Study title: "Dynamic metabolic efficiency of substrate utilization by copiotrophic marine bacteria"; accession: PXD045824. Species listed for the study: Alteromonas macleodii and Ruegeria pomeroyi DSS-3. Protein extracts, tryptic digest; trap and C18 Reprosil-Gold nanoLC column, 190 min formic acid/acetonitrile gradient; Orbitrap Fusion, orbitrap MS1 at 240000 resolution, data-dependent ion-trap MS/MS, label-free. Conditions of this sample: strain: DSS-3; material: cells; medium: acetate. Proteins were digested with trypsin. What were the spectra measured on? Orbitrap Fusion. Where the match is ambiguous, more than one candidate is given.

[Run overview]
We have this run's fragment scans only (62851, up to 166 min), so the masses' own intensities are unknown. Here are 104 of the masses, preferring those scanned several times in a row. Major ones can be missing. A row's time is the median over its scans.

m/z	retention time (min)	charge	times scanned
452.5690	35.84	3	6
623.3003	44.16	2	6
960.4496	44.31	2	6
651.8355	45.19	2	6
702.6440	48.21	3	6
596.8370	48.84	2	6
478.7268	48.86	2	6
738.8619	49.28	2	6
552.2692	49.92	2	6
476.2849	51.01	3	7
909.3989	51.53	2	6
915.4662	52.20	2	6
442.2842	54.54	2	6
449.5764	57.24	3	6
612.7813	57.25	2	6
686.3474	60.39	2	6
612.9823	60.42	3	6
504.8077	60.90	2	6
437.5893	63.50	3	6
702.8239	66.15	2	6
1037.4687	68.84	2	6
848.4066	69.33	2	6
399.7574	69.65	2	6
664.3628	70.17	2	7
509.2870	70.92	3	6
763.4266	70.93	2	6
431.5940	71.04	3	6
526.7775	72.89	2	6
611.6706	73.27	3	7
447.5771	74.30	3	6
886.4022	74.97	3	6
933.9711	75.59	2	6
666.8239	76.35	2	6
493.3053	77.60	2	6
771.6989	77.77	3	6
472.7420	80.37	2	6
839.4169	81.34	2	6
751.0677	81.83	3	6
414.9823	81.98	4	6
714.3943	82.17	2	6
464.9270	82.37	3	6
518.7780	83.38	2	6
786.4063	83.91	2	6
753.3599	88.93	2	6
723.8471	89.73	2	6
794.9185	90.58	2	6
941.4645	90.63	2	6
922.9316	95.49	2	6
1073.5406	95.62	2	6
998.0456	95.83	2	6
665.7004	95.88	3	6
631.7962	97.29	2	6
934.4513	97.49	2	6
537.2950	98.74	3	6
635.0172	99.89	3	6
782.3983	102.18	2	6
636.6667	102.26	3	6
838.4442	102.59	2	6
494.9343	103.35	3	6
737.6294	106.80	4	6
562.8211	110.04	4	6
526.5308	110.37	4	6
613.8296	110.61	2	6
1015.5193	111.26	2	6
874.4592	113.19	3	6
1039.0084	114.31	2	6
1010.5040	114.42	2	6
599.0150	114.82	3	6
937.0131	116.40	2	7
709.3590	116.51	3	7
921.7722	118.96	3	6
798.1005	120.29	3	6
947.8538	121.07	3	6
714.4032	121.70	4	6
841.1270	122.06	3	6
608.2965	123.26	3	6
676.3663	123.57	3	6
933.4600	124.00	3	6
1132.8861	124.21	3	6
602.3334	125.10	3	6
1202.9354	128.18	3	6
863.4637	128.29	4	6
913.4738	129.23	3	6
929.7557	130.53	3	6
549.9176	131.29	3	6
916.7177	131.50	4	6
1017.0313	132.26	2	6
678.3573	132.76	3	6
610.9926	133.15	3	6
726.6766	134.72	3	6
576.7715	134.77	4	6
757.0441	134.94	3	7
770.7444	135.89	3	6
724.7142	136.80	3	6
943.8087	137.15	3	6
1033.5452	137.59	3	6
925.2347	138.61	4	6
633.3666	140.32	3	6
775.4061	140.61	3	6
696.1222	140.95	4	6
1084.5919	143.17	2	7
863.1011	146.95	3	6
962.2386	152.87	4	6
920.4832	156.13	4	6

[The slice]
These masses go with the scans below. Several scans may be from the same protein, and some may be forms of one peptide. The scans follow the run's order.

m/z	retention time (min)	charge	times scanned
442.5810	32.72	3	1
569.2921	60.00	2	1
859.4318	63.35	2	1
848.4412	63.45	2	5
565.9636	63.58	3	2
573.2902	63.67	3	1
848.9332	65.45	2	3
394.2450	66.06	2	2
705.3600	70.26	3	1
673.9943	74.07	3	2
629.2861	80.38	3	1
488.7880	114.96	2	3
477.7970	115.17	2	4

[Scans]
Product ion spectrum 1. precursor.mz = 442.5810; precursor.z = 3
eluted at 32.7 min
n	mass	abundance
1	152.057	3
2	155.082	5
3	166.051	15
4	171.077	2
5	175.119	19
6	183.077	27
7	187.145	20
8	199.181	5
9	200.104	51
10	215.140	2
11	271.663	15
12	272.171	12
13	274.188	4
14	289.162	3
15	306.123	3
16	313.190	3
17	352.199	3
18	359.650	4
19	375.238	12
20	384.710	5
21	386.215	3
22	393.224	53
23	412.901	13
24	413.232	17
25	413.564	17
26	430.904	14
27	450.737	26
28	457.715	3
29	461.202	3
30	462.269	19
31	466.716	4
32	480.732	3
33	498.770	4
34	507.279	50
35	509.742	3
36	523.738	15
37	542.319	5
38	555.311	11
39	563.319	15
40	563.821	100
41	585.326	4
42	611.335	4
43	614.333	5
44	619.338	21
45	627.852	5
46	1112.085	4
Ions assigned:
m/z 175.12: y(1) +R
m/z 272.17: y(2) +P
m/z 386.22: y(3) +N
m/z 542.32: y(4) +R
m/z 271.66: y(4)++
m/z 393.22: y(6)++ +KD
m/z 450.74: y(7)++ +D
m/z 507.28: y(8)++ +I
m/z 563.82: y(9)++ +I
m/z 627.85: y(10)++ +Q
m/z 200.10: b(2) +AQ
m/z 313.19: b(3) +I
m/z 384.71: y(6)-NH3++
m/z 498.77: y(8)-NH3++
m/z 555.31: y(9)-NH3++
m/z 619.34: y(10)-NH3++
m/z 183.08: b(2)-NH3
Proposed sequence: AQIIDKDRNPR (0.99)

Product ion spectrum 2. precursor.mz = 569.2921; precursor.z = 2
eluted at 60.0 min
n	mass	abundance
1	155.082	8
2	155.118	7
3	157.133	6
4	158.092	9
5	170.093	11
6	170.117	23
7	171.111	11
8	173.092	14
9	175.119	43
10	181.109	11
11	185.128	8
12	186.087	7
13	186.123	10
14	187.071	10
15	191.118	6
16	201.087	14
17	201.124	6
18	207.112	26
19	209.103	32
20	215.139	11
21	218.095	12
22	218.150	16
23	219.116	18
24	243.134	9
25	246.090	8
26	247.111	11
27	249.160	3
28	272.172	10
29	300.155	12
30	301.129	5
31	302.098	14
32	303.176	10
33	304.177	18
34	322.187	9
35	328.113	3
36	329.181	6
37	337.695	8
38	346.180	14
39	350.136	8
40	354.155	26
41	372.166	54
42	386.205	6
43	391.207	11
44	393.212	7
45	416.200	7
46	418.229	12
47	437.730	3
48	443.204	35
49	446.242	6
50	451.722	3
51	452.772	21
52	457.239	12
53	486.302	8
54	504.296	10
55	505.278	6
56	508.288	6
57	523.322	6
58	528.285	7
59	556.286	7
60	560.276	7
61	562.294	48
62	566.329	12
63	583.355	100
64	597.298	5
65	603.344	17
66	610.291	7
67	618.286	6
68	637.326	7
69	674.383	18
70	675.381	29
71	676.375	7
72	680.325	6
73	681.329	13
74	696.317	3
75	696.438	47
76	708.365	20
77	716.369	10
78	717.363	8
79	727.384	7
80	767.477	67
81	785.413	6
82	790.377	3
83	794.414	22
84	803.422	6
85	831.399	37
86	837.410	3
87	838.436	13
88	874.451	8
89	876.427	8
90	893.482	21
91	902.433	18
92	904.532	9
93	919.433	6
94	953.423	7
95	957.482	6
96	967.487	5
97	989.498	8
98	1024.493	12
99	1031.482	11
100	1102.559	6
Ions assigned:
m/z 175.12: y(1) +R
m/z 303.18: y(3) +AG
m/z 505.28: y(5) +TT
m/z 562.29: y(6) +G
m/z 675.38: y(7) +L
m/z 838.44: y(8) +Y
m/z 967.49: y(9) +E
m/z 1024.49: y(10) +G
m/z 171.11: b(2) +LG
m/z 300.16: b(3) +E
m/z 158.09: y(1)-NH3
m/z 329.18: y(7)-H2O++
m/z 716.37: b(7)-H2O
Proposed sequence: LGEYLGTTAGR (0.90)

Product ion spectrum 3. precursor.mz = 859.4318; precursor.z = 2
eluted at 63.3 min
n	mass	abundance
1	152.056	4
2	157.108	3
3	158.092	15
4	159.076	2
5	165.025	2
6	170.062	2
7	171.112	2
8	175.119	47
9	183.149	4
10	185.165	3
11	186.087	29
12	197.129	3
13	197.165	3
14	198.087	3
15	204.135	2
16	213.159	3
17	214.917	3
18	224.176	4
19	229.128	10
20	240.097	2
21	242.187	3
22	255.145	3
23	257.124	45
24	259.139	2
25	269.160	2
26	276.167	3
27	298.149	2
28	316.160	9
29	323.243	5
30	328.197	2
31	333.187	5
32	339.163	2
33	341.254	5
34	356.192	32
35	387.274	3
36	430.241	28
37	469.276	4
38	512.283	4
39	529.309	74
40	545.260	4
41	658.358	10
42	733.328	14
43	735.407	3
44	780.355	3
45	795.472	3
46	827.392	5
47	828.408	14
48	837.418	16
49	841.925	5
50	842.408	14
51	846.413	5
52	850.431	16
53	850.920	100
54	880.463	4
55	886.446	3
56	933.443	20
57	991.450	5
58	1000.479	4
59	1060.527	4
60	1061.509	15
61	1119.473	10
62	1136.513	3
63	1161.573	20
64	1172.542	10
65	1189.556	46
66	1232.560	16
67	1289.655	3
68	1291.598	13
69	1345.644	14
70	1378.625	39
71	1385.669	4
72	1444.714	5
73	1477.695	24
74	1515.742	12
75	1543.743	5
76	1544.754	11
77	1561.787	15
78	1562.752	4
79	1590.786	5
Ions assigned: none
Proposed sequence: unidentified

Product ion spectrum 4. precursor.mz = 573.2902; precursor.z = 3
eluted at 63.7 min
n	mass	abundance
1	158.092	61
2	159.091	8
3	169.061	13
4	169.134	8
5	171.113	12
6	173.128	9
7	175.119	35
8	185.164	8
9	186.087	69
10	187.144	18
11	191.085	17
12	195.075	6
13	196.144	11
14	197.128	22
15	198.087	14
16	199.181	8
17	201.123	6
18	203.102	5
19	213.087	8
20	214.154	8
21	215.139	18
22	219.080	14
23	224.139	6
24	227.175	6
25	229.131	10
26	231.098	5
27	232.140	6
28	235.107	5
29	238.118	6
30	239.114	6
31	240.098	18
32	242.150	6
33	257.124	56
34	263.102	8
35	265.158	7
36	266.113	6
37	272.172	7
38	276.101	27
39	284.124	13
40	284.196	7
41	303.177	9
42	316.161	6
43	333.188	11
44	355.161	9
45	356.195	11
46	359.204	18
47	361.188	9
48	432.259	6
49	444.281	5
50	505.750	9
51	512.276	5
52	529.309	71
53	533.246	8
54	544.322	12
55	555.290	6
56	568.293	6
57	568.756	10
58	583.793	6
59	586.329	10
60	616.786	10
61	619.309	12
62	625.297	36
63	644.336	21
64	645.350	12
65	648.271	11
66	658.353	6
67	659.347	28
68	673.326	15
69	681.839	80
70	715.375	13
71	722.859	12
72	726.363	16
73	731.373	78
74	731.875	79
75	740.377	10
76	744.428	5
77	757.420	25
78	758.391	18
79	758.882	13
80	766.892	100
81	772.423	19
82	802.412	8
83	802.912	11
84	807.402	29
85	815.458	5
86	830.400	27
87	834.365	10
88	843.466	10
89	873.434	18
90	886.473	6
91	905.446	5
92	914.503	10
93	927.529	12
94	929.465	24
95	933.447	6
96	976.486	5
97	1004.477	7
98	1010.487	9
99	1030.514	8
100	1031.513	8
Ions assigned:
m/z 175.12: y(1) +R
m/z 333.19: y(3) +GT
m/z 432.26: y(4) +V
m/z 529.31: y(5) +P
m/z 265.16: y(5)++
m/z 568.76: y(10)++
m/z 625.30: y(11)++ +L
m/z 681.84: y(12)++ +I
m/z 731.37: y(13)++ +V
m/z 766.89: y(14)++ +A
m/z 802.41: y(15)++ +A
m/z 186.09: b(2) +NA
m/z 257.12: b(3) +A
m/z 356.20: b(4) +V
m/z 316.16: y(3)-NH3
m/z 616.79: y(11)-NH3++
m/z 673.33: y(12)-NH3++
m/z 722.86: y(13)-NH3++
m/z 169.06: b(2)-NH3
m/z 239.11: b(3)-H2O
m/z 240.10: b(3)-NH3
m/z 158.09: a(2)
m/z 229.13: a(3)
m/z 169.13: int(PV-CO)
m/z 171.11: int(AV)
m/z 197.13: int(PV)
m/z 199.18: int(IL-CO)
m/z 227.18: int(IL)
m/z 242.15: int(AAV)
m/z 284.20: int(AVI)
m/z 731.88: y(13)++ iso1
m/z 802.91: y(15)++ iso1
Proposed sequence: NAAVILNNNNEPVGTR + a sodium ion in place of a proton (+21.982 Da) (site open) (0.90)

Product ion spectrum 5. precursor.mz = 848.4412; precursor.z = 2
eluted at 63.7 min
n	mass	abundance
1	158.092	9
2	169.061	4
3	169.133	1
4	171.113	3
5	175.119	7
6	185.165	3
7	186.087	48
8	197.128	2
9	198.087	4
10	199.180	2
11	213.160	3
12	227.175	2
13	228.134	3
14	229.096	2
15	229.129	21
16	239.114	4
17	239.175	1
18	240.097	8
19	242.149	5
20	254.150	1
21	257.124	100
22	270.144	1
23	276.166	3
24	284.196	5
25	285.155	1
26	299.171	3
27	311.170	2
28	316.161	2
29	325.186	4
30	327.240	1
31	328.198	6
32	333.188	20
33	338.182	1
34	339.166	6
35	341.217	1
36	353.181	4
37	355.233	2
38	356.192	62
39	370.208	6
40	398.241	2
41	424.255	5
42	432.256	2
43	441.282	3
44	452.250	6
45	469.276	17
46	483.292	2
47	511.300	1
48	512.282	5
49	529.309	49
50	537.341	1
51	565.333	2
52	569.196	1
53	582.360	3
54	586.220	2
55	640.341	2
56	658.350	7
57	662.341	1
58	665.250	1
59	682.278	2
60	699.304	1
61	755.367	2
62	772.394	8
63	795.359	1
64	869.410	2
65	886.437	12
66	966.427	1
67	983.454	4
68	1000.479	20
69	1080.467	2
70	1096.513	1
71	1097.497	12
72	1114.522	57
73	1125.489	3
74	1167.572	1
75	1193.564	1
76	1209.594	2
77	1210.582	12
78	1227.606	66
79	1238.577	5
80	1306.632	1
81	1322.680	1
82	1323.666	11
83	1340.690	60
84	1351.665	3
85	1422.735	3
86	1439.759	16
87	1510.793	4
Against scan 4, this peptide measures about 21.98 Da lighter. Recurring here: scan 4's b(2), b(3), b(4), y(1), y(3), y(4) and y(5).
Ions assigned:
m/z 175.12: y(1) +R
m/z 276.17: y(2) +T
m/z 333.19: y(3) +G
m/z 432.26: y(4) +V
m/z 529.31: y(5) +P
m/z 658.35: y(6) +E
m/z 772.39: y(7) +N
m/z 886.44: y(8) +N
m/z 1000.48: y(9) +N
m/z 1114.52: y(10) +N
m/z 1227.61: y(11) +L
m/z 1340.69: y(12) +I
m/z 1439.76: y(13) +V
m/z 1510.79: y(14) +A
m/z 186.09: b(2) +NA
m/z 257.12: b(3) +A
m/z 356.19: b(4) +V
m/z 469.28: b(5) +I
m/z 582.36: b(6) +L
m/z 1167.57: b(11)
m/z 316.16: y(3)-NH3
m/z 511.30: y(5)-H2O
m/z 512.28: y(5)-NH3
m/z 640.34: y(6)-H2O
m/z 755.37: y(7)-NH3
m/z 869.41: y(8)-NH3
m/z 983.45: y(9)-NH3
m/z 1096.51: y(10)-H2O
m/z 1097.50: y(10)-NH3
m/z 1209.59: y(11)-H2O
m/z 1210.58: y(11)-NH3
m/z 1322.68: y(12)-H2O
m/z 1323.67: y(12)-NH3
m/z 662.34: y(12)-NH3++
m/z 1422.74: y(13)-NH3
m/z 169.06: b(2)-NH3
m/z 239.11: b(3)-H2O
m/z 240.10: b(3)-NH3
m/z 338.18: b(4)-H2O
m/z 339.17: b(4)-NH3
m/z 452.25: b(5)-NH3
m/z 565.33: b(6)-NH3
m/z 158.09: a(2)
m/z 229.13: a(3)
m/z 328.20: a(4)
m/z 441.28: a(5)
m/z 169.13: int(PV-CO)
m/z 171.11: int(AV)
m/z 185.17: int(VI-CO)
m/z 197.13: int(PV)
m/z 199.18: int(IL-CO)
m/z 213.16: int(VI)
m/z 227.18: int(IL)
m/z 228.13: int(LN)
m/z 242.15: int(AAV)
m/z 254.15: int(PVG)
m/z 284.20: int(AVI)
m/z 341.22: int(ILN)
m/z 355.23: int(AAVI)
Proposed sequence: NAAVILNNNNEPVGTR (0.99)

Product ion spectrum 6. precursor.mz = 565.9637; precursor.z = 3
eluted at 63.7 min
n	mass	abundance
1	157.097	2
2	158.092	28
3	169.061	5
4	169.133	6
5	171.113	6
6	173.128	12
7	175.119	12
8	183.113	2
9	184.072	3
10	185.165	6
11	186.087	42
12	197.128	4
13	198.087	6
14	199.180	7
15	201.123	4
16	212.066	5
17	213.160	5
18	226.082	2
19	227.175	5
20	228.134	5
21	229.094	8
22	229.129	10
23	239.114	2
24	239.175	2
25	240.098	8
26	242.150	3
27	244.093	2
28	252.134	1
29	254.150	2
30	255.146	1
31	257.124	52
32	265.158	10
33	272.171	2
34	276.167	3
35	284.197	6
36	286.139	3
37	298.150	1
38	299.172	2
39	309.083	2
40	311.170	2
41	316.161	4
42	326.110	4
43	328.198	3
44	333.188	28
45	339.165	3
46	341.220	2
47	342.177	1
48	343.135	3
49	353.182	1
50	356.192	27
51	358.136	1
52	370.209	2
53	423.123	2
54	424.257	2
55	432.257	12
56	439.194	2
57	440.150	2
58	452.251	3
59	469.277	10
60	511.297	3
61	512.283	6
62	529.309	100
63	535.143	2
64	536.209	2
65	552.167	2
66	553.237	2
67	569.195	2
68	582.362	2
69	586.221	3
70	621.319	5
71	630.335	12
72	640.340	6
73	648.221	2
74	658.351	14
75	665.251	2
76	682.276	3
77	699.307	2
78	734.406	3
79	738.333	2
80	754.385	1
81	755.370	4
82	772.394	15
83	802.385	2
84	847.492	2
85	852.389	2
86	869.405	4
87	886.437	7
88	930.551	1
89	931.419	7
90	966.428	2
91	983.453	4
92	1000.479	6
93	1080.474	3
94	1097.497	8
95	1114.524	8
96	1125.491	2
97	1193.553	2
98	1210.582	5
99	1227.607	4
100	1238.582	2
The same neutral mass as scan 5, at another charge and at about the same time. The peaks in common include scan 5's y(4), y(5), y(6), y(7), y(8), y(9), y(10) and y(11).
Ions assigned:
m/z 175.12: y(1) +R
m/z 276.17: y(2) +T
m/z 333.19: y(3) +G
m/z 432.26: y(4) +V
m/z 529.31: y(5) +P
m/z 265.16: y(5)++
m/z 658.35: y(6) +E
m/z 772.39: y(7) +N
m/z 886.44: y(8) +N
m/z 1000.48: y(9) +N
m/z 1114.52: y(10) +N
m/z 1227.61: y(11) +L
m/z 186.09: b(2) +NA
m/z 257.12: b(3) +A
m/z 356.19: b(4) +V
m/z 469.28: b(5) +I
m/z 582.36: b(6) +L
m/z 316.16: y(3)-NH3
m/z 511.30: y(5)-H2O
m/z 512.28: y(5)-NH3
m/z 640.34: y(6)-H2O
m/z 754.39: y(7)-H2O
m/z 755.37: y(7)-NH3
m/z 869.41: y(8)-NH3
m/z 983.45: y(9)-NH3
m/z 1097.50: y(10)-NH3
m/z 1210.58: y(11)-NH3
m/z 169.06: b(2)-NH3
m/z 239.11: b(3)-H2O
m/z 240.10: b(3)-NH3
m/z 339.17: b(4)-NH3
m/z 452.25: b(5)-NH3
m/z 158.09: a(2)
m/z 229.13: a(3)
m/z 328.20: a(4)
m/z 169.13: int(PV-CO)
m/z 171.11: int(AV)
m/z 185.17: int(VI-CO)
m/z 197.13: int(PV)
m/z 199.18: int(IL-CO)
m/z 213.16: int(VI)
m/z 226.08: int(NE-H2O)
m/z 227.18: int(IL)
m/z 228.13: int(LN)
m/z 229.09: int(NN)
m/z 242.15: int(AAV)
m/z 244.09: int(NE)
m/z 254.15: int(PVG)
m/z 284.20: int(AVI)
m/z 341.22: int(ILN)
m/z 342.18: int(LNN)
m/z 343.14: int(NNN)
m/z 358.14: int(NNE)
Proposed sequence: NAAVILNNNNEPVGTR (0.99)
Further peaks fit a co-eluting peptide: GVELLSTGGTAK, 2+, precursor 566.81. Ions: b(2) 157.10, b(3) 286.14, y(7) 621.32, y(8) 734.41, y(9) 847.49

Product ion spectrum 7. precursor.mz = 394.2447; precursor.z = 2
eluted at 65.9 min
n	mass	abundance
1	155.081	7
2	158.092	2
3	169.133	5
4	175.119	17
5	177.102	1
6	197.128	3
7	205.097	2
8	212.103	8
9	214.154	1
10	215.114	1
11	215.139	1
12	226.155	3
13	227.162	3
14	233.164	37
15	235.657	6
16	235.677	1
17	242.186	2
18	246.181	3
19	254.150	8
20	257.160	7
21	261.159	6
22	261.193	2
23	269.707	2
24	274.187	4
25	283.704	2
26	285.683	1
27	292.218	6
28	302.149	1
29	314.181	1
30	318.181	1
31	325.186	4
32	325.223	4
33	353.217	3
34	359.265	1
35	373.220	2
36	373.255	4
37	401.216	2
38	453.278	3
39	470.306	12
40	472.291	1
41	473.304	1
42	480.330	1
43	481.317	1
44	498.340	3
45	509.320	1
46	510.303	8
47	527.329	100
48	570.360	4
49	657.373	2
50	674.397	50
Ions assigned:
m/z 175.12: y(1) +R
m/z 274.19: y(2) +V
m/z 373.26: y(3) +V
m/z 470.31: y(4) +P
m/z 235.66: y(4)++
m/z 527.33: y(5) +G
m/z 674.40: y(6) +F
m/z 261.16: b(2) +IF
m/z 318.18: b(3) +G
m/z 158.09: y(1)-NH3
m/z 257.16: y(2)-NH3
m/z 453.28: y(4)-NH3
m/z 510.30: y(5)-NH3
m/z 657.37: y(6)-NH3
m/z 233.16: a(2)
m/z 155.08: int(GP)
m/z 169.13: int(PV-CO)
m/z 177.10: int(FG-CO)
m/z 197.13: int(PV)
m/z 205.10: int(FG)
m/z 254.15: int(GPV)
m/z 302.15: int(FGP)
m/z 353.22: int(GPVV)
m/z 401.22: int(FGPV)
Proposed sequence: IFGPVVR (0.99)

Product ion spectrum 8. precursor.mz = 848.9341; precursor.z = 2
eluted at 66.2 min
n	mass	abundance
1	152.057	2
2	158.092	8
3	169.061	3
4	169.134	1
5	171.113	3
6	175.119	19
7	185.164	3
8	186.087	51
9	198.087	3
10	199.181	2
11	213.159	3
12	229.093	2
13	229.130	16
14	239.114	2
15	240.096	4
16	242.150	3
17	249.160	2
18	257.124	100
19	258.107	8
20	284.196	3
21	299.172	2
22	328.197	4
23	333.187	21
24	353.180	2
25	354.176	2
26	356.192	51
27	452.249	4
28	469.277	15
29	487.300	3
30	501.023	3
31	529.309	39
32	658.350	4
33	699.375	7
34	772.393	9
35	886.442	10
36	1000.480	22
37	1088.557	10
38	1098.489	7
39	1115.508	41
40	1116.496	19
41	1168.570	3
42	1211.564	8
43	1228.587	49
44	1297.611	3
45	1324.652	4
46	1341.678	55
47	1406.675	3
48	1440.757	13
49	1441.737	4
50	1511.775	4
Relative to scan 6, this peptide measures about 0.98 Da heavier. Shared peaks include scan 6's b(5), y(1), y(3), y(5), y(6), y(7), y(8) and y(9). Moved by the same mass: scan 6's y(10) to 1115.51, y(11) to 1228.59.
Ions assigned:
m/z 175.12: y(1) +R
m/z 333.19: y(3) +GT
m/z 529.31: y(5) +PV
m/z 658.35: y(6) +E
m/z 772.39: y(7) +N
m/z 886.44: y(8) +N
m/z 1000.48: y(9) +N
m/z 1115.51: y(10) +N(deam)
m/z 1228.59: y(11) +L
m/z 1341.68: y(12) +I
m/z 1511.78: y(14) +AV
m/z 186.09: b(2) +NA
m/z 257.12: b(3) +A
m/z 356.19: b(4) +V
m/z 469.28: b(5) +I
m/z 1098.49: y(10)-NH3
m/z 1211.56: y(11)-NH3
m/z 1324.65: y(12)-NH3
m/z 169.06: b(2)-NH3
m/z 239.11: b(3)-H2O
m/z 240.10: b(3)-NH3
m/z 452.25: b(5)-NH3
m/z 158.09: a(2)
m/z 229.13: a(3)
m/z 328.20: a(4)
m/z 171.11: int(AV)
m/z 185.16: int(VI-CO)
m/z 213.16: int(VI)
m/z 229.09: int(NN)
m/z 242.15: int(AAV)
m/z 284.20: int(AVI)
Proposed sequence: NAAVILN(deam)NNNEPVGTR (0.98)

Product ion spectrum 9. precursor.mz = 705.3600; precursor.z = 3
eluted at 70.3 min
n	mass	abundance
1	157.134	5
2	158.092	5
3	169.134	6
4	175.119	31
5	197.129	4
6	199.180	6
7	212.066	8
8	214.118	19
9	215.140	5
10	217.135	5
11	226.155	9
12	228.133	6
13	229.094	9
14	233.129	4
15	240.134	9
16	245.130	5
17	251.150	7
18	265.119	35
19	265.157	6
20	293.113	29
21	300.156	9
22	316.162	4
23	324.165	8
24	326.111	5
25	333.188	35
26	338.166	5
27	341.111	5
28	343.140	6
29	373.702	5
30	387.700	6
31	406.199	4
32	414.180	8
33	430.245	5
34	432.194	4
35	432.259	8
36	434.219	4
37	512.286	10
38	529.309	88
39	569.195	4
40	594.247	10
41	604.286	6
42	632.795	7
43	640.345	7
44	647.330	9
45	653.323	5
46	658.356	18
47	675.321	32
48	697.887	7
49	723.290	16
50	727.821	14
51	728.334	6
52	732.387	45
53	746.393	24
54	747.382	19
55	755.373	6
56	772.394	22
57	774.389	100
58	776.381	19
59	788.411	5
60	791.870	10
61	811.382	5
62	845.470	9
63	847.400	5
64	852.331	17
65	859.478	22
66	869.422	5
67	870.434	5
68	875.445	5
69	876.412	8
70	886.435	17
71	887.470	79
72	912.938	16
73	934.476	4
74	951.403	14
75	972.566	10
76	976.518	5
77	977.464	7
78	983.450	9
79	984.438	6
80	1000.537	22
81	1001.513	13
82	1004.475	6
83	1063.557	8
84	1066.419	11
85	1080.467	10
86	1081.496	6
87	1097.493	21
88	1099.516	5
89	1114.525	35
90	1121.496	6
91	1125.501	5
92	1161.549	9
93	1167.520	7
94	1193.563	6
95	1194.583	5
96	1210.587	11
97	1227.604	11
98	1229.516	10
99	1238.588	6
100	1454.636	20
Compared with scan 6, the neutral mass is about 418.19 Da heavier. Shared peaks include scan 6's y(4), y(5), y(5)++, y(6), y(7), y(8), y(10) and y(11). Shifted by that mass: that scan's b(2) to 604.29 (b(5) here), b(3) to 675.32 (b(6) here), b(4) to 774.39 (b(7) here), b(5) to 887.47 (b(8) here).
Ions assigned:
m/z 175.12: y(1) +R
m/z 333.19: y(3) +GT
m/z 432.26: y(4) +V
m/z 529.31: y(5) +P
m/z 265.16: y(5)++
m/z 658.36: y(6) +E
m/z 772.39: y(7) +N
m/z 886.44: y(8) +N
m/z 1114.53: y(10) +NN
m/z 1227.60: y(11) +L
m/z 604.29: b(5)
m/z 675.32: b(6) +A
m/z 338.17: b(6)++
m/z 774.39: b(7) +V
m/z 387.70: b(7)++
m/z 887.47: b(8) +I
m/z 158.09: y(1)-NH3
m/z 316.16: y(3)-NH3
m/z 512.29: y(5)-NH3
m/z 640.35: y(6)-H2O
m/z 755.37: y(7)-NH3
m/z 869.42: y(8)-NH3
m/z 983.45: y(9)-NH3
m/z 1097.49: y(10)-NH3
m/z 1210.59: y(11)-NH3
m/z 747.38: y(14)-NH3++
m/z 870.43: b(8)-NH3
m/z 647.33: a(6)
m/z 746.39: a(7)
m/z 859.48: a(8)
m/z 169.13: int(PV-CO)
m/z 197.13: int(PV)
m/z 228.13: int(LN)
m/z 229.09: int(NN)
Proposed sequence: FDRNAAVILNNNNEPVGTR (0.99)
Further peaks fit a co-eluting peptide: AAAMSMIPTSTGAAK, 2+, precursor 704.35. Ions: b(3) 214.12, b(5) 432.19, y(8) 732.39, y(9) 845.47, y(10) 976.52, y(12) 1194.58

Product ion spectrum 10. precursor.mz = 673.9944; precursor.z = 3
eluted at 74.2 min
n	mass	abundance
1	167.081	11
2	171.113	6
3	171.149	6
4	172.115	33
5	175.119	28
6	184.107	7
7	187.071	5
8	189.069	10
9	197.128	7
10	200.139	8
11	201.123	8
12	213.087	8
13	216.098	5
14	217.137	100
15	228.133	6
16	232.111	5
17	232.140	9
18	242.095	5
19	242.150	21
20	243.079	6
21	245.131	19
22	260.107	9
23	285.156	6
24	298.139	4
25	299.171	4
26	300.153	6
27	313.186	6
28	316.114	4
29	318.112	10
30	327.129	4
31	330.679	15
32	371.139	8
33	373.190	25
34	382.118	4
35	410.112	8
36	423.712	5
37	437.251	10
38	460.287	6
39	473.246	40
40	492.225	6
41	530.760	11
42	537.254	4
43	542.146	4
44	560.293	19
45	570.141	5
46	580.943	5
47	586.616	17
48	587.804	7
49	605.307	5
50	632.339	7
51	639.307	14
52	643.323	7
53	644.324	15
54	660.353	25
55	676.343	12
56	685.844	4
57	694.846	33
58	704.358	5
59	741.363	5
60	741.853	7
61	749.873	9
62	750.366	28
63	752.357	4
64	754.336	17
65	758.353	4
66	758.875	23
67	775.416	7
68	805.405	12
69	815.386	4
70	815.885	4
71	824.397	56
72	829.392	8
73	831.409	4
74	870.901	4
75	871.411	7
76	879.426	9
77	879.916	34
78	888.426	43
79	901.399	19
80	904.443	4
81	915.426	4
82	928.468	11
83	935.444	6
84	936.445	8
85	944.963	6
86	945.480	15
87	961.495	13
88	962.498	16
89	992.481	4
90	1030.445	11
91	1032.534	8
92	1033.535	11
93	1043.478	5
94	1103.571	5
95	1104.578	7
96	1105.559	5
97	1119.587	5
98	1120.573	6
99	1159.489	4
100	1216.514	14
Ions assigned:
m/z 175.12: y(1) +R
m/z 660.35: y(6)
m/z 330.68: y(6)++
m/z 423.71: y(8)++ +AD
m/z 945.48: y(9) +V
m/z 473.25: y(9)++
m/z 530.76: y(10)++ +D
m/z 644.32: y(12)++ +NL
m/z 694.85: y(13)++ +T
m/z 758.88: y(14)++ +Q
m/z 824.40: y(15)++ +M
m/z 888.43: y(16)++ +Q
m/z 944.96: y(17)++ +I
m/z 245.13: b(2) +MI
m/z 373.19: b(3) +Q
m/z 643.32: y(6)-NH3
m/z 758.35: y(7)-NH3
m/z 829.39: y(8)-NH3
m/z 928.47: y(9)-NH3
m/z 1043.48: y(10)-NH3
m/z 685.84: y(13)-H2O++
m/z 749.87: y(14)-H2O++
m/z 750.37: y(14)-NH3++
m/z 815.39: y(15)-H2O++
m/z 815.89: y(15)-NH3++
m/z 879.43: y(16)-H2O++
m/z 879.92: y(16)-NH3++
m/z 217.14: a(2)
m/z 171.11: int(VA)
m/z 187.07: int(AD)
m/z 200.14: int(NL-CO)
m/z 216.10: int(TN)
m/z 228.13: int(NL)
m/z 232.11: int(QM-CO)
m/z 242.15: int(IQ)
m/z 260.11: int(QM)
Proposed sequence: MIQMQTNLDVADNSGARR (0.99)
Further peaks fit a co-eluting peptide: MGEEFDSDYVR, 2+, precursor 674.28. Ions: b(2) 189.07, b(3) 318.11, y(3) 437.25, y(5) 639.31, y(6) 754.34, y(7) 901.40, y(8) 1030.45, y(9) 1159.49, y(10) 1216.51

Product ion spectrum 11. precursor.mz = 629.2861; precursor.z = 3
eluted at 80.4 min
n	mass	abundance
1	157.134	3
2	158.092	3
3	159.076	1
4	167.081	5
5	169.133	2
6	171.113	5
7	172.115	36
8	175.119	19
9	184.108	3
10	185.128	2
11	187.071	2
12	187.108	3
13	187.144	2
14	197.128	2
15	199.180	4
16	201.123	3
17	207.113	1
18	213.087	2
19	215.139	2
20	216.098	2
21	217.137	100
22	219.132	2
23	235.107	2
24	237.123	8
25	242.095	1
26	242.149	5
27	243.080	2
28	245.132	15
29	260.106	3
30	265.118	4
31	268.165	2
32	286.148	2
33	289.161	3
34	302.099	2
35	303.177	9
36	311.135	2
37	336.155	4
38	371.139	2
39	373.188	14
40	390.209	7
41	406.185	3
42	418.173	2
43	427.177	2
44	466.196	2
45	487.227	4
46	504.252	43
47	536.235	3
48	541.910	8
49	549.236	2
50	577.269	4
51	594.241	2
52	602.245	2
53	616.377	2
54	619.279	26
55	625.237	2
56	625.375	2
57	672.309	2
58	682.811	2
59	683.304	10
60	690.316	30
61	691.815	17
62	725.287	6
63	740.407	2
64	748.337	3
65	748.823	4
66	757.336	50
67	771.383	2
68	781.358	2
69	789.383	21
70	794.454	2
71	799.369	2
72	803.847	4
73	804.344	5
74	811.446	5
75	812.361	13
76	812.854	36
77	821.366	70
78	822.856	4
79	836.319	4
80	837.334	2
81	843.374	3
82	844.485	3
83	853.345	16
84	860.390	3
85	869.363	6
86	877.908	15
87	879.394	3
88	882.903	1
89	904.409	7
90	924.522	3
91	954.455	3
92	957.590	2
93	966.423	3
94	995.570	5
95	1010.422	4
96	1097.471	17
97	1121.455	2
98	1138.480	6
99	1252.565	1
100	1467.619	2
Ions assigned: none
Proposed sequence: unassigned

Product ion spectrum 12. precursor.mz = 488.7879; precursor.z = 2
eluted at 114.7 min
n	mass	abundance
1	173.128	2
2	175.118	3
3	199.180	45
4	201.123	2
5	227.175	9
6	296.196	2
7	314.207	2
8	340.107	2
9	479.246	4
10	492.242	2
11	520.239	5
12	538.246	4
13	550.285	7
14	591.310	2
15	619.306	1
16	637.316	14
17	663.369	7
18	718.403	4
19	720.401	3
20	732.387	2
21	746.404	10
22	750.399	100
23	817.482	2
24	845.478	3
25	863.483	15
Ions assigned:
m/z 479.25: y(4)
m/z 550.29: y(5) +A
m/z 663.37: y(6) +L
m/z 750.40: y(7) +S
m/z 863.48: y(8) +I
m/z 227.18: b(2) +II
m/z 314.21: b(3) +S
m/z 746.40: b(7)
m/z 845.48: b(8) +V
m/z 732.39: y(7)-H2O
m/z 296.20: b(3)-H2O
m/z 199.18: a(2)
m/z 817.48: a(8)
m/z 173.13: int(IS-CO)
m/z 201.12: int(IS)
Proposed sequence: IISLAPEVL with a sodium ion in place of a proton (+21.982 Da) (unlocalised) (0.90)

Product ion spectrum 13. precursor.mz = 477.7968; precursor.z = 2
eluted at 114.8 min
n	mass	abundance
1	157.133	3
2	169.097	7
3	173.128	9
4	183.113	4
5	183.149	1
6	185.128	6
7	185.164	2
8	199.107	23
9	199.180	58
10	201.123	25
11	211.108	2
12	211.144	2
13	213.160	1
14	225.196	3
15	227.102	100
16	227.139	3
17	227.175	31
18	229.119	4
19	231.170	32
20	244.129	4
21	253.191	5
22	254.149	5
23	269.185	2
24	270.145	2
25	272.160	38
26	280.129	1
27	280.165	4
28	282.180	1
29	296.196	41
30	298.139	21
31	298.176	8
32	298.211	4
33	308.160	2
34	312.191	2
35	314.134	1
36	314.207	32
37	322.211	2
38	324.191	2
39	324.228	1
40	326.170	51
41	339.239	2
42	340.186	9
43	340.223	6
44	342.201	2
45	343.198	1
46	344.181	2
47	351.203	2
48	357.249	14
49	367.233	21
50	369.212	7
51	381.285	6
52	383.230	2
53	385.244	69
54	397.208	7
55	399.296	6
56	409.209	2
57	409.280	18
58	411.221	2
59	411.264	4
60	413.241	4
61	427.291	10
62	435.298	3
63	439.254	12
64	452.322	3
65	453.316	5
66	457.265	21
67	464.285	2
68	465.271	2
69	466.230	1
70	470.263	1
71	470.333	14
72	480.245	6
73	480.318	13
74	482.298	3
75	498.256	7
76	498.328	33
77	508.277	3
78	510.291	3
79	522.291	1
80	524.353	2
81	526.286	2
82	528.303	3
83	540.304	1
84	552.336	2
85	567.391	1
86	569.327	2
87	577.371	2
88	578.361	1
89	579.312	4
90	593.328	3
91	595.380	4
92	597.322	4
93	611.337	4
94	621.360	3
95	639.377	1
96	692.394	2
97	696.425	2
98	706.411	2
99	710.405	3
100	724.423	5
Against scan 12, the neutral mass is about 21.98 Da lighter. The peaks in common include scan 12's b(2) and b(3). Shifted by that mass: that scan's b(7) to 724.42, y(4) to 457.27, y(5) to 528.30.
Ions assigned:
m/z 231.17: y(2) +VL
m/z 457.27: y(4) +PE
m/z 528.30: y(5) +A
m/z 227.18: b(2) +II
m/z 314.21: b(3) +S
m/z 427.29: b(4) +L
m/z 498.33: b(5) +A
m/z 595.38: b(6) +P
m/z 724.42: b(7) +E
m/z 213.16: y(2)-H2O
m/z 342.20: y(3)-H2O
m/z 439.25: y(4)-H2O
m/z 510.29: y(5)-H2O
m/z 710.41: y(7)-H2O
m/z 296.20: b(3)-H2O
m/z 409.28: b(4)-H2O
m/z 480.32: b(5)-H2O
m/z 577.37: b(6)-H2O
m/z 706.41: b(7)-H2O
m/z 199.18: a(2)
m/z 399.30: a(4)
m/z 470.33: a(5)
m/z 696.43: a(7)
m/z 254.15: int(SLA-H2O)
m/z 272.16: int(SLA)
m/z 280.13: int(APE-H2O)
m/z 282.18: int(LAP)
m/z 298.14: int(APE)
m/z 308.16: int(PEV-H2O)
m/z 326.17: int(PEV)
m/z 369.21: int(SLAP)
m/z 385.24: int(ISLA)
m/z 397.21: int(APEV)
m/z 411.22: int(LAPE)
Proposed sequence: IISLAPEVL (0.99)

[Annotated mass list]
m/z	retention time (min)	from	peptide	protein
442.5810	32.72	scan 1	AQIIDKDRNPR	3-hydroxyisobutyryl-CoA hydrolase (Q5LRB7)
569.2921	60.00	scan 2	LGEYLGTTAGR	3-hydroxyisobutyryl-CoA hydrolase (Q5LRB7)
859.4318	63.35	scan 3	unknown	-
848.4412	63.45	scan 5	NAAVILNNNNEPVGTR	rplN
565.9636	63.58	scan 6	NAAVILNNNNEPVGTR	rplN
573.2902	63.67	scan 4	NAAVILNNNNEPVGTR, carrying a sodium ion in place of a proton (+21.982 Da) at an undetermined site	rplN
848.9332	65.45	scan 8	NAAVILN(deam)NNNEPVGTR	rplN
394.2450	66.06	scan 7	IFGPVVR	rplN
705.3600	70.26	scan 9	FDRNAAVILNNNNEPVGTR	rplN
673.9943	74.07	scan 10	MIQMQTNLDVADNSGARR	rplN
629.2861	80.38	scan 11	unknown	-
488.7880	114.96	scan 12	IISLAPEVL, carrying a sodium ion in place of a proton (+21.982 Da) at an undetermined site	rplN
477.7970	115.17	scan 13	IISLAPEVL	rplN

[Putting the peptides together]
- Scans 1 and 2: 2 peptides of 3-hydroxyisobutyryl-CoA hydrolase (SPO2212, Q5LRB7). These scans cover residues 158-168 and 306-316 of its 348 residues.
- Scans 4, 5, 6, 7, 8, 9, 10, 12 and 13: 5 peptides of Large ribosomal subunit protein uL14 (rplN, Q5LW48). These scans cover residues 1-18, 79-104 and 114-122 of its 122 residues.